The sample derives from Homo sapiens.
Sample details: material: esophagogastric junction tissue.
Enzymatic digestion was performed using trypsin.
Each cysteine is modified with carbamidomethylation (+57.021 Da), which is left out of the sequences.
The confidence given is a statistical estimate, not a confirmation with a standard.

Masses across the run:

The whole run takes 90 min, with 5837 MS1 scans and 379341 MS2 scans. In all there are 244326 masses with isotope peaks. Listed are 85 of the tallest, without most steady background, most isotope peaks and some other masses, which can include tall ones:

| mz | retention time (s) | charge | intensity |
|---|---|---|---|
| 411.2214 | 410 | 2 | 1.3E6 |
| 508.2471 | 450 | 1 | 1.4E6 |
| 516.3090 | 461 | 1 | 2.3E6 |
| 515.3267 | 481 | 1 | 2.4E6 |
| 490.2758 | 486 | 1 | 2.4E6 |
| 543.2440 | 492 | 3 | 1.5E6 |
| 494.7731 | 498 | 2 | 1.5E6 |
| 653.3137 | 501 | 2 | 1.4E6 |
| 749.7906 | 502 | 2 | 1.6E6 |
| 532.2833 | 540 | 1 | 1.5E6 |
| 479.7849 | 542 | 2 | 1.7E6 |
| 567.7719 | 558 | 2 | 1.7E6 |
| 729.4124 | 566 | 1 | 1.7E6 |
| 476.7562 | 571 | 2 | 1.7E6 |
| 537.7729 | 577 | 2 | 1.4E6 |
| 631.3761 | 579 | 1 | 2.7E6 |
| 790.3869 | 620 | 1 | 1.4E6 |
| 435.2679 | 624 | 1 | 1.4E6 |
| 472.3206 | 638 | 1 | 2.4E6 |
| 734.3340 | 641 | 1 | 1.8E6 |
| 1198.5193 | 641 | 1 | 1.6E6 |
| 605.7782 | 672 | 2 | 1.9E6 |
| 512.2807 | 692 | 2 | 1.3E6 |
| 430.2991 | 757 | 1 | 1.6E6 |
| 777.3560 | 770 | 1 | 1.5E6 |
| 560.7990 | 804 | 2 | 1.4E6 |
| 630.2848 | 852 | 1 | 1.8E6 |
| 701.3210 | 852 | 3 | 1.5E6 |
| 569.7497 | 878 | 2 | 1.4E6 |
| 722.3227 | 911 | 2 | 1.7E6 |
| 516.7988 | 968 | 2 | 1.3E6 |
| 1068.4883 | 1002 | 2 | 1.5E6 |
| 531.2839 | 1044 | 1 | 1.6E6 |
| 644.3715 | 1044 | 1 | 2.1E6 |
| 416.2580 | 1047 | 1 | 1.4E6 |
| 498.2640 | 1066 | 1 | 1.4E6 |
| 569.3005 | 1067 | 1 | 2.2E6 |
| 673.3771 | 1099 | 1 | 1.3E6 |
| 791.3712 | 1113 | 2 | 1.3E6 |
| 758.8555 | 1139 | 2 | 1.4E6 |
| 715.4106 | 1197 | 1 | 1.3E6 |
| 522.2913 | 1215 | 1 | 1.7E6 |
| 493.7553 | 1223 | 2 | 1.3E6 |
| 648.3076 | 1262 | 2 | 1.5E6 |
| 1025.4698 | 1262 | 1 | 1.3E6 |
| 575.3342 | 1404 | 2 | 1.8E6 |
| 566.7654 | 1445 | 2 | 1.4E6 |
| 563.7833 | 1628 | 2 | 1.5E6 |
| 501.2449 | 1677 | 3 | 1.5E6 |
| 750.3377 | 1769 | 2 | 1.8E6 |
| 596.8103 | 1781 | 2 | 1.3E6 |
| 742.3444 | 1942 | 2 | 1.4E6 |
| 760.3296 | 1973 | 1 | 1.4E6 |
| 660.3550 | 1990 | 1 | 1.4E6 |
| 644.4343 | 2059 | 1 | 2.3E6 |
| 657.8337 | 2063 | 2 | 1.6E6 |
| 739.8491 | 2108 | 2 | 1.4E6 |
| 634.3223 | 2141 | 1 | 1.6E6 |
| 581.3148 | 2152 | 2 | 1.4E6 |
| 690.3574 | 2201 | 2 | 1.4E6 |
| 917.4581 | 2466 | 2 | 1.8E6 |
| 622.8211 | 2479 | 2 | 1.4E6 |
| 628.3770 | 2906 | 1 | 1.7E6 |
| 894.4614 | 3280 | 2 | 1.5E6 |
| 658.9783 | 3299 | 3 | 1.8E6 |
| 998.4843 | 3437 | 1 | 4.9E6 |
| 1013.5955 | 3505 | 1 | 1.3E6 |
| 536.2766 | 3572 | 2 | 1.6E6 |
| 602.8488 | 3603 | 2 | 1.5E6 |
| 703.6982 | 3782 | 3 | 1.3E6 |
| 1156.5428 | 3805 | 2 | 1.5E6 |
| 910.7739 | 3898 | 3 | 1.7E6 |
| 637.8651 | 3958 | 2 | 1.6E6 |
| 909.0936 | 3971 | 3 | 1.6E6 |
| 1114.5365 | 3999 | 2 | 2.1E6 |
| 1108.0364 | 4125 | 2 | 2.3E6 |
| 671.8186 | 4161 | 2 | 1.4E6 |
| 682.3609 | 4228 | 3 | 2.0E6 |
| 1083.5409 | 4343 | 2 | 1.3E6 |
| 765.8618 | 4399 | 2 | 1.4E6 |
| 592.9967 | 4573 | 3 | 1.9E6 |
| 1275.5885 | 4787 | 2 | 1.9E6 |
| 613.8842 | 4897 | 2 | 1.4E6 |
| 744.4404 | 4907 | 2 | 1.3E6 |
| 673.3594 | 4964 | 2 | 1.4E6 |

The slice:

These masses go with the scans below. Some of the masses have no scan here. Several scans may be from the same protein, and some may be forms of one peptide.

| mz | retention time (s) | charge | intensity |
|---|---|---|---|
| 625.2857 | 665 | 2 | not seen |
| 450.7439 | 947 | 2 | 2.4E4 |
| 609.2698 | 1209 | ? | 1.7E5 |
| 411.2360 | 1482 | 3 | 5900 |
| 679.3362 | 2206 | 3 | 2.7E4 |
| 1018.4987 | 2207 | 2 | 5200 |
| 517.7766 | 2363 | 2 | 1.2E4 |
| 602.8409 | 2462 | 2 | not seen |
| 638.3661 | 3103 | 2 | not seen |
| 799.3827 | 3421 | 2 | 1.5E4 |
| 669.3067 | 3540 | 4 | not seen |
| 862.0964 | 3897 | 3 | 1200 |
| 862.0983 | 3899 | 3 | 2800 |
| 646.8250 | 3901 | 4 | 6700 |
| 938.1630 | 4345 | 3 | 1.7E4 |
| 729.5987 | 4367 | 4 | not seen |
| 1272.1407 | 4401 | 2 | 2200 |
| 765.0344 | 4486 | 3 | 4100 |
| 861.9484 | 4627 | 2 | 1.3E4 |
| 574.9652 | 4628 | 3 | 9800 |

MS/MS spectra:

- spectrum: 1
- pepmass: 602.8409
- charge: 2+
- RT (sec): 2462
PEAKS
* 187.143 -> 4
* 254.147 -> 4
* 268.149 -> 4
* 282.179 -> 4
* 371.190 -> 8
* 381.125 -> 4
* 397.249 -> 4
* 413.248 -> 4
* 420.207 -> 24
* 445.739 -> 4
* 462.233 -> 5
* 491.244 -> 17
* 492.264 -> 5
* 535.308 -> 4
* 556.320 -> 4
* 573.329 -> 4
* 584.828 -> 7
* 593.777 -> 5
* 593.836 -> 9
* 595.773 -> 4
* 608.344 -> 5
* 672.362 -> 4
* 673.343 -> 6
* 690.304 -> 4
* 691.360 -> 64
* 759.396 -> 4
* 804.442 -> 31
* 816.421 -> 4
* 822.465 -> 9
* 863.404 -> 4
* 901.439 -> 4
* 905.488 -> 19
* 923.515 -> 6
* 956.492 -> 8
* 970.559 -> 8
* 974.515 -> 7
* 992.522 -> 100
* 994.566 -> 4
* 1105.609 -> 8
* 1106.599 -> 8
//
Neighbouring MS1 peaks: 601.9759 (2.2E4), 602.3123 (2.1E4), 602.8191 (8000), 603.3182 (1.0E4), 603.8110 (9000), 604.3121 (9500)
Proposed sequence: VLSTLSLAADSK
Certainty: 0.99
Could also be: nothing close
From: 1-phosphatidylinositol 4,5-bisphosphate phosphodiesterase gamma-2 (PLCG2, P16885)
Explained peaks: 992.522 (y10); 691.360 (y7); 804.442 (y8); 420.207 (y4); 905.488 (y9); 491.244 (y5); 593.836 (prec-H2O 2+); 371.190 (int(LAAD)); 1105.609 (y11); 974.515 (y10-H2O); 673.343 (y7-H2O); 282.179 (b3-H2O)

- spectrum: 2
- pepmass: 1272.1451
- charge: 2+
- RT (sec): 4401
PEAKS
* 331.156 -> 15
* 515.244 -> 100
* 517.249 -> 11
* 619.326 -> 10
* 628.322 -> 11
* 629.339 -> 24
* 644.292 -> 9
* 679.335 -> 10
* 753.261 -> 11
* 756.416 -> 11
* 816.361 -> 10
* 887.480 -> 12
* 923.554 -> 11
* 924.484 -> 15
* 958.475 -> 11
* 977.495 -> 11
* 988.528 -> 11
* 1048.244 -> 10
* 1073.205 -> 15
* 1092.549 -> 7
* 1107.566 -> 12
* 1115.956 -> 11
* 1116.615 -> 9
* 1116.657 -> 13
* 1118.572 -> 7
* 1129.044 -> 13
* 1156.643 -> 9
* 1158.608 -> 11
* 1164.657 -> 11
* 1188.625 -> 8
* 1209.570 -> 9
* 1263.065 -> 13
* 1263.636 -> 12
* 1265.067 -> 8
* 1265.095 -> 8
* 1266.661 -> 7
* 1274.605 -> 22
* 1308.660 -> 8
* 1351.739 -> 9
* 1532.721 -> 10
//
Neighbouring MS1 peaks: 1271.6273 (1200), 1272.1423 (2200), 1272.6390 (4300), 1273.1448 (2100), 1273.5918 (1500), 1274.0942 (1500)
Proposed sequence: EVFGDLLLTKPTEASADQLPSPSQ
Certainty: 0.90
Could also be: nothing close
From: 1-phosphatidylinositol 4,5-bisphosphate phosphodiesterase gamma-2 (PLCG2, P16885)
Explained peaks: 515.244 (y5); 331.156 (y3); 1263.636 (prec-NH3 2+); 887.480 (b8); 958.475 (b18 2+); 988.528 (b9); 628.322 (y6); 1116.615 (b10)

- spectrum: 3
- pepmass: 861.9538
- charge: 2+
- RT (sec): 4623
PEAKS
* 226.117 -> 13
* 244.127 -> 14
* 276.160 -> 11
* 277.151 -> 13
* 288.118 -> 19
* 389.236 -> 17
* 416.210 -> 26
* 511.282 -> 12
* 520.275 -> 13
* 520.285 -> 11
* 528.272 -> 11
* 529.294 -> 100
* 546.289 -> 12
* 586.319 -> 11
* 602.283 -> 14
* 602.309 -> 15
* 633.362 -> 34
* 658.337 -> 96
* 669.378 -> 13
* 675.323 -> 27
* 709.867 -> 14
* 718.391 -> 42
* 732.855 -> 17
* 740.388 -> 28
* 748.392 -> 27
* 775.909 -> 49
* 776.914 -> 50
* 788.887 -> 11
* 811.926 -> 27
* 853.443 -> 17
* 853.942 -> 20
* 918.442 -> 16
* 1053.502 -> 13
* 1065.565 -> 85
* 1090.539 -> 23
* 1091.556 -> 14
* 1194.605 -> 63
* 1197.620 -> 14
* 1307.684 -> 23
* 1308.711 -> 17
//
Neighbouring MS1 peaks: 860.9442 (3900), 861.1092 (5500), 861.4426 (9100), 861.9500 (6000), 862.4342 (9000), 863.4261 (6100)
Proposed sequence: TADKIEGFLDIMEIK
Certainty: 0.99
Could also be: nothing close
From: 1-phosphatidylinositol 4,5-bisphosphate phosphodiesterase gamma-2 (PLCG2, P16885)
Explained peaks: 529.294 (b5); 658.337 (b6); 1065.565 (y9); 1194.605 (y10); 775.909 (y13 2+); 718.391 (y12 2+); 633.362 (y5); 748.392 (y6); 416.210 (b4); 1307.684 (y11); 1090.539 (b10); 853.942 (prec-NH3 2+ iso1); 288.118 (b3); 389.236 (y3); 853.443 (prec-NH3 2+); 602.309 (b11 2+); 244.127 (int(DK)); 709.867 (y12-NH3 2+); 520.275 (y4); 511.282 (b5-H2O); 788.887 (b14 2+)

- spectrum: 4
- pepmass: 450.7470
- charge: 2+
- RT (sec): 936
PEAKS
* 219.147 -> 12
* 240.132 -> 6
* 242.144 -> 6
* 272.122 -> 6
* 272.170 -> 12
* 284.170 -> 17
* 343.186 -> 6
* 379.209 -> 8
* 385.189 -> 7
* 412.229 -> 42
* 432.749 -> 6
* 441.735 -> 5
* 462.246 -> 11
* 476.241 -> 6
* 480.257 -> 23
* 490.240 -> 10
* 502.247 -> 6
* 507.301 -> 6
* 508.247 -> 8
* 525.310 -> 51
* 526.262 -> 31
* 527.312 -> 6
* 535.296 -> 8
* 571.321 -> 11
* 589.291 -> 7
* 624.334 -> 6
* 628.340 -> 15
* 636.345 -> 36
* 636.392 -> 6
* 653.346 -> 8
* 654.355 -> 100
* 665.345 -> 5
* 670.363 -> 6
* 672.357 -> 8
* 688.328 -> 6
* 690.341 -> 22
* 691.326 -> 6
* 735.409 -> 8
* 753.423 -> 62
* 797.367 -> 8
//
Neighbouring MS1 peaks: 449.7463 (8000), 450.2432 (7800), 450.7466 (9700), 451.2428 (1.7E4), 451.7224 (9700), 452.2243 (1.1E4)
Proposed sequence: FVEIGAHK
Certainty: 0.99
Could also be: nothing close
From: 1-phosphatidylinositol 4,5-bisphosphate phosphodiesterase gamma-2 (PLCG2, P16885)
Explained peaks: 654.355 (y6); 753.423 (y7); 525.310 (y5); 412.229 (y4); 636.345 (y6-H2O); 284.170 (y2); 219.147 (a2); 379.209 (int(IGAH)); 735.409 (y7-H2O)

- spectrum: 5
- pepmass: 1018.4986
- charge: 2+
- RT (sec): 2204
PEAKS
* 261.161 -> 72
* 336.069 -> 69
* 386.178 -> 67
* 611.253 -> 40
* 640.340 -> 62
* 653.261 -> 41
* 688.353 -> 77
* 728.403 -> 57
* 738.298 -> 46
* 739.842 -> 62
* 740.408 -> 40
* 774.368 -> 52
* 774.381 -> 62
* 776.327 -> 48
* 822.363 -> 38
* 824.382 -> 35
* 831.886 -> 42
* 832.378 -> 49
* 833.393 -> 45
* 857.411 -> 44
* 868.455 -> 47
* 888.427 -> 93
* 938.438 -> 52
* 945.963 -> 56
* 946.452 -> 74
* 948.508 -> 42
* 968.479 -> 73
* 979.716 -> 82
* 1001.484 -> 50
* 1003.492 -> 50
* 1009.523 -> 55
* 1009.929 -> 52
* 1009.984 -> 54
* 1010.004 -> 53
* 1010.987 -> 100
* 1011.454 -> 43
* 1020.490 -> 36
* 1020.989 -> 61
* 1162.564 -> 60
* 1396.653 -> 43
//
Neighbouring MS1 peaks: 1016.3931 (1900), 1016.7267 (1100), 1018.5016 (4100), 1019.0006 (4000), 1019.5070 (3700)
Proposed sequence: FLIHEQQEHWAQDLNK
Certainty: 0.90
Could also be: nothing close
From: 1-phosphatidylinositol 4,5-bisphosphate phosphodiesterase gamma-2 (PLCG2, P16885)
Explained peaks: 888.427 (b14 2+); 688.353 (y6); 261.161 (b2); 386.178 (int(WAQ)); 640.340 (b5); 1162.564 (b9); 1009.984 (prec-NH3 2+); 774.368 (b12 2+); 857.411 (y7-NH3); 1396.653 (y11); 831.886 (b13 2+)

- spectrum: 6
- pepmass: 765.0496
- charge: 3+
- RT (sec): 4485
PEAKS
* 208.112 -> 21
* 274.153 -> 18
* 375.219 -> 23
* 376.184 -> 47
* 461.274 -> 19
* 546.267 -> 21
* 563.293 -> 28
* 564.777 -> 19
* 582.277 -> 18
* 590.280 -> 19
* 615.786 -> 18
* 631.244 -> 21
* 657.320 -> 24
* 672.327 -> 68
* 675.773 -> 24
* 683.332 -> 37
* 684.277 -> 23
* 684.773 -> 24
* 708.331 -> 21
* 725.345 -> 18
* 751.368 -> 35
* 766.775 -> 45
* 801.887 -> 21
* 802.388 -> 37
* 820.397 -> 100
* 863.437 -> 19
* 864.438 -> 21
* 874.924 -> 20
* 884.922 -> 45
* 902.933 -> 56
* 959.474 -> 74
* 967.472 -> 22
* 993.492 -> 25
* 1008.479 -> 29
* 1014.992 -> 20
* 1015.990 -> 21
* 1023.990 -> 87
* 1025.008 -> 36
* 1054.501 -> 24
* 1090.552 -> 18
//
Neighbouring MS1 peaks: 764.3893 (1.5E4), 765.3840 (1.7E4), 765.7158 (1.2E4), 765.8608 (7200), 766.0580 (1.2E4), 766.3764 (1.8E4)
Proposed sequence: FVEIGAHKDELSFEQFHLF
Certainty: 0.90
Could also be: nothing close
From: 1-phosphatidylinositol 4,5-bisphosphate phosphodiesterase gamma-2 (PLCG2, P16885)
Explained peaks: 820.397 (y6); 1023.990 (y17 2+); 959.474 (y16 2+); 902.933 (y15 2+); 376.184 (b3); 802.388 (y6-H2O); 563.293 (y4); 1054.501 (y8); 967.472 (y7); 801.887 (b14 2+); 1014.992 (y17-H2O 2+)

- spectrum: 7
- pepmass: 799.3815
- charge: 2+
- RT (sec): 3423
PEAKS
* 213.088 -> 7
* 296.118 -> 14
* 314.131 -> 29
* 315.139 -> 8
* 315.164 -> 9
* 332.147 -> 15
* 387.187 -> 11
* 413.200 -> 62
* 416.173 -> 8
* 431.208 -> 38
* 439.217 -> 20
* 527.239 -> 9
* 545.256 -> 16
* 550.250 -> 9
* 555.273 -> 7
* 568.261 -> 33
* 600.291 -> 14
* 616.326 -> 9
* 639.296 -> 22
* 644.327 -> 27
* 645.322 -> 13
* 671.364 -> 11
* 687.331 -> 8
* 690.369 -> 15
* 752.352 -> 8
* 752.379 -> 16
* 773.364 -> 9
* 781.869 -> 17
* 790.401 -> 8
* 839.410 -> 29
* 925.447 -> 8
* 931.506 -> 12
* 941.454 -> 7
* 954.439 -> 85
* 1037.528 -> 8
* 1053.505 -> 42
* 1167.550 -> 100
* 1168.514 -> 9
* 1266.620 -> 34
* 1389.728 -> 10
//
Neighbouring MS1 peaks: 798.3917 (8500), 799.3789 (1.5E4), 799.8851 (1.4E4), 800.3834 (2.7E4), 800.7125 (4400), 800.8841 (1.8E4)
Proposed sequence: (ac)-STTVNVDSLAEYEK
Certainty: 0.99
Could also be: nothing close
From: 1-phosphatidylinositol 4,5-bisphosphate phosphodiesterase gamma-2 (PLCG2, P16885)
Explained peaks: 1167.550 (y10); 954.439 (y8); 413.200 (b4-H2O); 1053.505 (y9); 431.208 (b4); 1266.620 (y11); 568.261 (y4); 839.410 (y7); 314.131 (b3-H2O); 644.327 (b6); 639.296 (y5); 439.217 (y3); 545.256 (b5); 752.379 (y6); 332.147 (b3); 387.187 (int(DSLA)); 616.326 (a6); 550.250 (y4-H2O); 527.239 (b5-H2O); 315.164 (int(TVN)); 941.454 (b9-H2O); 213.088 (b2-H2O)

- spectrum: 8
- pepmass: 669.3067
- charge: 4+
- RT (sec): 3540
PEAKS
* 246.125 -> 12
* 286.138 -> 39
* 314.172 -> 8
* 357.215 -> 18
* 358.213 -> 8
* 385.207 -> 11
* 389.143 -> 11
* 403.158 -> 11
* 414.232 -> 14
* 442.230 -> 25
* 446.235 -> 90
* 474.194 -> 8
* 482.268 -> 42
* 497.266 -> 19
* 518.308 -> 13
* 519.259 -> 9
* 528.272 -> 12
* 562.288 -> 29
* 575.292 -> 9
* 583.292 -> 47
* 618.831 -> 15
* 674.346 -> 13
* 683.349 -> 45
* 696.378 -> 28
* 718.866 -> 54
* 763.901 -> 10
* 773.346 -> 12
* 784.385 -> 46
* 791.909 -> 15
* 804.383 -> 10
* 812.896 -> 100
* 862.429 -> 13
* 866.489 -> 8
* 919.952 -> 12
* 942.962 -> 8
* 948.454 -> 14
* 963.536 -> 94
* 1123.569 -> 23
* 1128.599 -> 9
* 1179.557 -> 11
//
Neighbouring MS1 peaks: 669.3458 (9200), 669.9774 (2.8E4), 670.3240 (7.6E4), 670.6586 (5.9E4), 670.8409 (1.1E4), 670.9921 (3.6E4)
Proposed sequence: CIELDCWDGPDGKPVIYHGWTR
Certainty: 0.60
Could also be: nothing close
From: 1-phosphatidylinositol 4,5-bisphosphate phosphodiesterase gamma-2 (PLCG2, P16885), if the peptide is right
Explained peaks: 791.909 (y14 2+); 528.272 (y14 3+); 246.125 (a2); 403.158 (b3); 519.259 (y4); 1128.599 (y9)

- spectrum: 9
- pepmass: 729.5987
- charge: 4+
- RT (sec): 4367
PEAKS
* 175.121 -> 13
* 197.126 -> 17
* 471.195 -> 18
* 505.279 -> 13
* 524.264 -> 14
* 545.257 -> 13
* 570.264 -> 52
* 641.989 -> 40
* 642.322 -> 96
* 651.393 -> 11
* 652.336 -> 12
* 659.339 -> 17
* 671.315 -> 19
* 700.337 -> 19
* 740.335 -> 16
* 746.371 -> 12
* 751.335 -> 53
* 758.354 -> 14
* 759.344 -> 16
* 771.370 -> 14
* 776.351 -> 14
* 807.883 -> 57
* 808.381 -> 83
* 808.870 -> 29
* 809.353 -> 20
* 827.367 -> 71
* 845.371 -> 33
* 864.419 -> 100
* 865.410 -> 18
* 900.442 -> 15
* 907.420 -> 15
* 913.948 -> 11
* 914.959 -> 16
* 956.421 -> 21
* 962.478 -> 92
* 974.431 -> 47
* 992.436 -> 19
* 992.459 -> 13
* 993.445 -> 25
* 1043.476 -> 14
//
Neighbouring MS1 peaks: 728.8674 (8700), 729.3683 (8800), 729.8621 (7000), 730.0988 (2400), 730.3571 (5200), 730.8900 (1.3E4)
Proposed sequence: DHAFVTSSFPVILSIEEHCSVEQQR
Certainty: 0.99
Could also be: nothing close
From: 1-phosphatidylinositol 4,5-bisphosphate phosphodiesterase gamma-2 (PLCG2, P16885)
Explained peaks: 864.419 (y14 2+); 642.322 (y5-NH3); 962.478 (y16 2+); 808.381 (y13 2+ iso1); 827.367 (b8-H2O); 807.883 (y13 2+); 751.335 (y12 2+); 570.264 (b5); 974.431 (b9-H2O); 641.989 (y16 3+); 845.371 (b8); 671.315 (b6); 992.436 (b9); 471.195 (b4); 197.126 (int(PV)); 659.339 (y5); 740.335 (b7-H2O); 758.354 (b7); 1043.476 (y8); 175.121 (y1); 545.257 (b10 2+); 746.371 (y6); 913.948 (y15 2+)

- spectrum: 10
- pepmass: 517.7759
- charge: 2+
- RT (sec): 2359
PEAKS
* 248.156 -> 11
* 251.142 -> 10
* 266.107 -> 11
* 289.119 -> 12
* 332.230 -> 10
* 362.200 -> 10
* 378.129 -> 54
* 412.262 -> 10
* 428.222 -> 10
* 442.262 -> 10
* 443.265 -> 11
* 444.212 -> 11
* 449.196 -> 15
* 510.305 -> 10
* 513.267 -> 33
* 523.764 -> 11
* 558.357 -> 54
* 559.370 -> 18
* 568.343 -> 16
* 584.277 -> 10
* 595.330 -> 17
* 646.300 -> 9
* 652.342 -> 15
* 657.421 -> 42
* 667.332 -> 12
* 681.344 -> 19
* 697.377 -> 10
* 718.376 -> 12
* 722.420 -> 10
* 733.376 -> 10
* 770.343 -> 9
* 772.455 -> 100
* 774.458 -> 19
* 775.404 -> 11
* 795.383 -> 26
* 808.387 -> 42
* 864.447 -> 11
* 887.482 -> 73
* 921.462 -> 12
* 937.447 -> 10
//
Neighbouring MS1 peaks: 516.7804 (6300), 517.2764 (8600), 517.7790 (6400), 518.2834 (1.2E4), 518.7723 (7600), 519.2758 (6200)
Proposed sequence: FDDVVQAIK
Certainty: 0.99
Could also be: nothing close
From: 1-phosphatidylinositol 4,5-bisphosphate phosphodiesterase gamma-2 (PLCG2, P16885)
Explained peaks: 772.455 (y7); 887.482 (y8); 378.129 (b3); 558.357 (y5); 657.421 (y6); 442.262 (y4-NH3)

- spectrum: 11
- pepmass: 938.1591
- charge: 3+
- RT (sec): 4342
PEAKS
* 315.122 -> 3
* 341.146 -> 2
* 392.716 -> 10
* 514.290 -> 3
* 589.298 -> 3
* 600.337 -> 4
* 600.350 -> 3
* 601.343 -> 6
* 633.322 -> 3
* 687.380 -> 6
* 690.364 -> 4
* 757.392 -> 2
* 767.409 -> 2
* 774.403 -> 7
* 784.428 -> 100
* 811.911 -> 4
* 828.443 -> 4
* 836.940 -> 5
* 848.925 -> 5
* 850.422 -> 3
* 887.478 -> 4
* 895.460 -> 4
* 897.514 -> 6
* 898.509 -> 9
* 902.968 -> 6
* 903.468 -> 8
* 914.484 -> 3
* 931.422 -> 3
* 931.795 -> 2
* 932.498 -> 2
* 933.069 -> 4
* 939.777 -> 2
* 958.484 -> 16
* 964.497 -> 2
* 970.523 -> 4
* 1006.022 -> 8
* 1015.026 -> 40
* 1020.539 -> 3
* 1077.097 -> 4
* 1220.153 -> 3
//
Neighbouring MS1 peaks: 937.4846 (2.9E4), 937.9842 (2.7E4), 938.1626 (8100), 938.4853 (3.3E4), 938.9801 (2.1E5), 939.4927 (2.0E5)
Against scan 2, the neutral mass is about 269.18 Da heavier. Recurring here: scan 2's b8 and b18 2+. Moved by the same mass: scan 2's y3 to 600.350 (y5 here), y5 to 784.428 (y7 here), y6 to 897.514 (y8 here).
Proposed sequence: EVFGDLLLTKPTEASADQLPSPSQLR
Certainty: 0.90
Could also be: nothing close
From: 1-phosphatidylinositol 4,5-bisphosphate phosphodiesterase gamma-2 (PLCG2, P16885)
Explained peaks: 784.428 (y7); 1015.026 (b19 2+); 958.484 (b18 2+); 392.716 (y7 2+); 1006.022 (b19-H2O 2+); 774.403 (b7); 687.380 (y6); 897.514 (y8); 836.940 (b16 2+); 848.925 (y16 2+); 887.478 (b8); 970.523 (b9-H2O); 600.350 (y5); 767.409 (y7-NH3)

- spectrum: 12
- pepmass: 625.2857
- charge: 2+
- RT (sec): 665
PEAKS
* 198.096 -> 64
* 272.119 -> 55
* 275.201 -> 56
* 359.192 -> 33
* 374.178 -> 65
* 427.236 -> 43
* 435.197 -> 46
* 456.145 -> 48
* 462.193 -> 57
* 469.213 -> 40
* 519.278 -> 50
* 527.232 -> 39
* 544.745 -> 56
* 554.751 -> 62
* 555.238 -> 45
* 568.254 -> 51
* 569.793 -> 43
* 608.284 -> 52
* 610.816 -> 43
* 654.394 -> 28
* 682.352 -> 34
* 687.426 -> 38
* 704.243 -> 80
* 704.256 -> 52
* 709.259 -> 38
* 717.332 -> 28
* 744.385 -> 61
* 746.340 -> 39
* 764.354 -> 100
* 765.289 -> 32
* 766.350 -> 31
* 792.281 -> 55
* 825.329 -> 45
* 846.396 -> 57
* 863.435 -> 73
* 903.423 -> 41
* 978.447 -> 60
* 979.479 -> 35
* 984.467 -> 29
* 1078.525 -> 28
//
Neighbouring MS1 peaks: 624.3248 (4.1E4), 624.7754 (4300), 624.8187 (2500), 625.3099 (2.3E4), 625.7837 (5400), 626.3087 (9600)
Proposed sequence: GDVDVNMEDKK
Certainty: 0.90
Could also be: nothing close
From: 1-phosphatidylinositol 4,5-bisphosphate phosphodiesterase gamma-2 (PLCG2, P16885)
Explained peaks: 764.354 (y6); 863.435 (y7); 374.178 (y6-NH3 2+); 978.447 (y8); 846.396 (y7-NH3); 275.201 (y2); 272.119 (b3); 519.278 (y4); 746.340 (y6-H2O)

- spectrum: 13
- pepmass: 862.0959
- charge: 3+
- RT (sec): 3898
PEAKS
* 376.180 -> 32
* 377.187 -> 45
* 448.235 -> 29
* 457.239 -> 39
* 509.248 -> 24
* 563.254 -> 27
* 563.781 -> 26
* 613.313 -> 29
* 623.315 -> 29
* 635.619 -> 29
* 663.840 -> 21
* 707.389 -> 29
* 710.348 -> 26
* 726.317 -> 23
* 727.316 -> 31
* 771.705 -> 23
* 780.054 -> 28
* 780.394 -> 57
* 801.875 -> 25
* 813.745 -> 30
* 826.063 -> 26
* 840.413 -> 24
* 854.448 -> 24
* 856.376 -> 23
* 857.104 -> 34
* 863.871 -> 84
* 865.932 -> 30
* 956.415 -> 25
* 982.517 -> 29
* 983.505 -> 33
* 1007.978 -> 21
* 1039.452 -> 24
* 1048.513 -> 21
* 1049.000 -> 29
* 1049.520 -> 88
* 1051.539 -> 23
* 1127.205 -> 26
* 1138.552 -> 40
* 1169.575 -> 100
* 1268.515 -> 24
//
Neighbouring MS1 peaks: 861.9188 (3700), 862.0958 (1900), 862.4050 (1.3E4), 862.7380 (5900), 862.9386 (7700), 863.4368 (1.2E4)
Compared with scan 6, the neutral mass is about 291.14 Da heavier. Shared peaks include scan 6's b3. Moved by the same mass, divided by the ion's charge: scan 6's y4 to 854.448 (y6 here), y15 2+ to 1048.513 (y17 2+ here), y17 2+ to 1169.575 (y19 2+ here).
Proposed sequence: FVEIGAHKDELSFEQFHLFYK
Certainty: 0.99
Could also be: nothing close
From: 1-phosphatidylinositol 4,5-bisphosphate phosphodiesterase gamma-2 (PLCG2, P16885)
Explained peaks: 1169.575 (y19 2+); 780.394 (y19 3+ iso1); 457.239 (y3); 376.180 (b3); 865.932 (b15 2+); 707.389 (y5); 982.517 (y7); 780.054 (y19 3+); 563.781 (b10 2+); 854.448 (y6); 663.840 (b12 2+); 1007.978 (b17 2+); 1048.513 (y17 2+)

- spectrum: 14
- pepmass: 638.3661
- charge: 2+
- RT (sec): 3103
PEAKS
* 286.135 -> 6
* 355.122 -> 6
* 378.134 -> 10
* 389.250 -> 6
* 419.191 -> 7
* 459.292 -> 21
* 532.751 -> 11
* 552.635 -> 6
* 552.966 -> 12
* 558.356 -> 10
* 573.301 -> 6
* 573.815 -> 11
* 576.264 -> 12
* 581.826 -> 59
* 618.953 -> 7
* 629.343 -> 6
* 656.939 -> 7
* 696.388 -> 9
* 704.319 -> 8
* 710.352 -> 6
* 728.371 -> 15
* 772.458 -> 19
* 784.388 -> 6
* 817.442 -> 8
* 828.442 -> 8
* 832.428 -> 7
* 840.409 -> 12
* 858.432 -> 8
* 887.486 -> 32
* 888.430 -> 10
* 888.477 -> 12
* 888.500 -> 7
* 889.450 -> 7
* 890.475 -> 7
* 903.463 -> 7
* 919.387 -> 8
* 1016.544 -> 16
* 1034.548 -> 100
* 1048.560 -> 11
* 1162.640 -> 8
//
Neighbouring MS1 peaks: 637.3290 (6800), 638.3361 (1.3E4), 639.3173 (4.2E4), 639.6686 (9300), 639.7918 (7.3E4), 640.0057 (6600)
Compared with scan 10, the neutral mass is about 241.18 Da heavier. Shared peaks include that scan's y5, y7 and y8.
Proposed sequence: IKFDDVVQAIK
Certainty: 0.99
Could also be: nothing close
From: 1-phosphatidylinositol 4,5-bisphosphate phosphodiesterase gamma-2 (PLCG2, P16885)
Explained peaks: 1034.548 (y9); 581.826 (y10 2+); 887.486 (y8); 459.292 (y4); 772.458 (y7); 1016.544 (b9); 558.356 (y5); 817.442 (b7); 1162.640 (y10); 389.250 (b3)

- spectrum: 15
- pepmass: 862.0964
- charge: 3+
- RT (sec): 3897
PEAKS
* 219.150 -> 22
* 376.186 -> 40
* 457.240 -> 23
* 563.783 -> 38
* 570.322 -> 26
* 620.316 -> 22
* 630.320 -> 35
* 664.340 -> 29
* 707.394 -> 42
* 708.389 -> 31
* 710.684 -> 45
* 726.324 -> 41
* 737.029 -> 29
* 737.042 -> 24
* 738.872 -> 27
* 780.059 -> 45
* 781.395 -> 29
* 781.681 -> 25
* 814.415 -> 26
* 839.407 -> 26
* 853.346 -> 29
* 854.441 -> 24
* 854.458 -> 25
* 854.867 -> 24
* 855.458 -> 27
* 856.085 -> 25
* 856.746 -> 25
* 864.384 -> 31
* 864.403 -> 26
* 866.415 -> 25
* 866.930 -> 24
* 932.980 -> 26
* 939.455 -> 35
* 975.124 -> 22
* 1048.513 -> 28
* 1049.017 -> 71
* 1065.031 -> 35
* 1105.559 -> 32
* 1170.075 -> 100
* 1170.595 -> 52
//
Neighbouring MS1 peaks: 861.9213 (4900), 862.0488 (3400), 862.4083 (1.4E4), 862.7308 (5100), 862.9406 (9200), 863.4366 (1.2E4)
Same precursor as scan 13 and at about the same time. Recurring here: that scan's b3, b10 2+, y3, y5, y6, y17 2+ and y19 3+.
Proposed sequence: FVEIGAHKDELSFEQFHLFYK
Certainty: 0.90
Could also be: nothing close
From: 1-phosphatidylinositol 4,5-bisphosphate phosphodiesterase gamma-2 (PLCG2, P16885)
Explained peaks: 780.059 (y19 3+); 707.394 (y5); 376.186 (b3); 563.783 (b10 2+); 939.455 (b16 2+); 664.340 (y10-H2O 2+); 1048.513 (y17 2+); 855.458 (y6 iso1); 570.322 (y4); 854.458 (y6); 856.085 (prec-H2O 3+); 737.042 (y18 3+); 457.240 (y3); 620.316 (b11 2+); 219.150 (a2)

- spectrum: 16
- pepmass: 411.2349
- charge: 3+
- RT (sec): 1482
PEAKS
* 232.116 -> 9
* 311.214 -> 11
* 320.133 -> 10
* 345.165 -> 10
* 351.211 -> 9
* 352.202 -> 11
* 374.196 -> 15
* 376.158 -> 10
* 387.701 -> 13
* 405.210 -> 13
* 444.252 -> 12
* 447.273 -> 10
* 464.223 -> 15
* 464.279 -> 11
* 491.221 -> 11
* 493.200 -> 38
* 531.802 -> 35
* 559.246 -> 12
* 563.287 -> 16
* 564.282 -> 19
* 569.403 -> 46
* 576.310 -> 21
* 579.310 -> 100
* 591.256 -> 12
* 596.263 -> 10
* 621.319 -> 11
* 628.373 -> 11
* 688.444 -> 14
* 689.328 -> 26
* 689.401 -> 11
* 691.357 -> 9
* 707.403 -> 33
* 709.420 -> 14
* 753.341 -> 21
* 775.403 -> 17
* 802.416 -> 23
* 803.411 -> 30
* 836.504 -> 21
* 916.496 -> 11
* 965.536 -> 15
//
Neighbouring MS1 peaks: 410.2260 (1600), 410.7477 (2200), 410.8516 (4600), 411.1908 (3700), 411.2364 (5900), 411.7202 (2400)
Proposed sequence: EVFGDLLLTKP
Certainty: 0.60
Could also be: nothing close
From: 1-phosphatidylinositol 4,5-bisphosphate phosphodiesterase gamma-2 (PLCG2, P16885), if the peptide is right
Explained peaks: none made

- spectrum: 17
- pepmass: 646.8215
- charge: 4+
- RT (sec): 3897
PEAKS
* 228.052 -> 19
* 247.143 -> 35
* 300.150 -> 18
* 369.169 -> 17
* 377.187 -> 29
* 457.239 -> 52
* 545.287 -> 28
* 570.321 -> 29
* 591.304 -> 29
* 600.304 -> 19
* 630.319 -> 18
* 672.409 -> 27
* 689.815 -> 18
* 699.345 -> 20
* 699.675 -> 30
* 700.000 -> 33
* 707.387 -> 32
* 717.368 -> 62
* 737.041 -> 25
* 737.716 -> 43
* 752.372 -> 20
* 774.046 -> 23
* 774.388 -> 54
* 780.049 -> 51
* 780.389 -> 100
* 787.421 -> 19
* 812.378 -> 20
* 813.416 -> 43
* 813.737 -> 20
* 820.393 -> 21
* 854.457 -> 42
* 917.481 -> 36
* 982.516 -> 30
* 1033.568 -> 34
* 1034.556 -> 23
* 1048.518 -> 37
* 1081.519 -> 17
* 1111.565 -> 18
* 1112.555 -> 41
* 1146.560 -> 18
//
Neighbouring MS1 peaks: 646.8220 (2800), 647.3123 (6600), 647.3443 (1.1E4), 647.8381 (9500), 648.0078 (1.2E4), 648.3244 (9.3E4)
The same neutral mass as scan 13, at another charge and at about the same time. The peaks in common include scan 13's y3, y5, y6, y7, y17 2+ and y19 3+.
Proposed sequence: FVEIGAHKDELSFEQFHLFYK
Certainty: 0.90
Could also be: nothing close
From: 1-phosphatidylinositol 4,5-bisphosphate phosphodiesterase gamma-2 (PLCG2, P16885)
Explained peaks: 780.389 (y19 3+ iso1); 457.239 (y3); 780.049 (y19 3+); 854.457 (y6); 1048.518 (y17 2+); 247.143 (b2); 707.387 (y5); 699.675 (y17 3+ iso1); 982.516 (y7); 570.321 (y4); 545.287 (int(FHLF)); 737.041 (y18 3+); 699.345 (y17 3+); 1111.565 (y8)

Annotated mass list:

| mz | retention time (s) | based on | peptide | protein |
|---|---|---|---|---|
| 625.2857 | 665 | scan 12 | GDVDVNMEDKK | PLCG2 |
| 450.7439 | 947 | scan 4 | FVEIGAHK | PLCG2 |
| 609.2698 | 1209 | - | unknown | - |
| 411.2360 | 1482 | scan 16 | EVFGDLLLTKP (uncertain) | PLCG2, if the peptide is right |
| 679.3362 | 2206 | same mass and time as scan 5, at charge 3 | FLIHEQQEHWAQDLNK | PLCG2 |
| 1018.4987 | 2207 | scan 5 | FLIHEQQEHWAQDLNK | PLCG2 |
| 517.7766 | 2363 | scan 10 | FDDVVQAIK | PLCG2 |
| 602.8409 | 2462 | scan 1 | VLSTLSLAADSK | PLCG2 |
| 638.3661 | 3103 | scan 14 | IKFDDVVQAIK | PLCG2 |
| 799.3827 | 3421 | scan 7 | (ac)-STTVNVDSLAEYEK | PLCG2 |
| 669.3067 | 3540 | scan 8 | CIELDCWDGPDGKPVIYHGWTR (uncertain) | PLCG2, if the peptide is right |
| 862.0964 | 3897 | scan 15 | FVEIGAHKDELSFEQFHLFYK | PLCG2 |
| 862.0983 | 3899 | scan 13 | FVEIGAHKDELSFEQFHLFYK | PLCG2 |
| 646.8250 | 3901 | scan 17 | FVEIGAHKDELSFEQFHLFYK | PLCG2 |
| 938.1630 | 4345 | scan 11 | EVFGDLLLTKPTEASADQLPSPSQLR | PLCG2 |
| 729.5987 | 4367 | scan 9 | DHAFVTSSFPVILSIEEHCSVEQQR | PLCG2 |
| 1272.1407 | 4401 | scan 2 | EVFGDLLLTKPTEASADQLPSPSQ | PLCG2 |
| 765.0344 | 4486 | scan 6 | FVEIGAHKDELSFEQFHLF | PLCG2 |
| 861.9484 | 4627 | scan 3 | TADKIEGFLDIMEIK | PLCG2 |
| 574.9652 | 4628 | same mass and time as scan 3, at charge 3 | TADKIEGFLDIMEIK | PLCG2 |

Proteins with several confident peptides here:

- Scans 1, 2, 3, 4, 5, 6, 7, 9, 10, 11, 12, 13, 14, 15 and 17: 13 peptides of 1-phosphatidylinositol 4,5-bisphosphate phosphodiesterase gamma-2 (PLCG2, P16885). These scans cover residues 2-15, 57-71, 105-116, 187-207, 249-264, 380-415, 423-448 and 462-472 of its 1265 residues. Scans 8 and 16 may belong here too.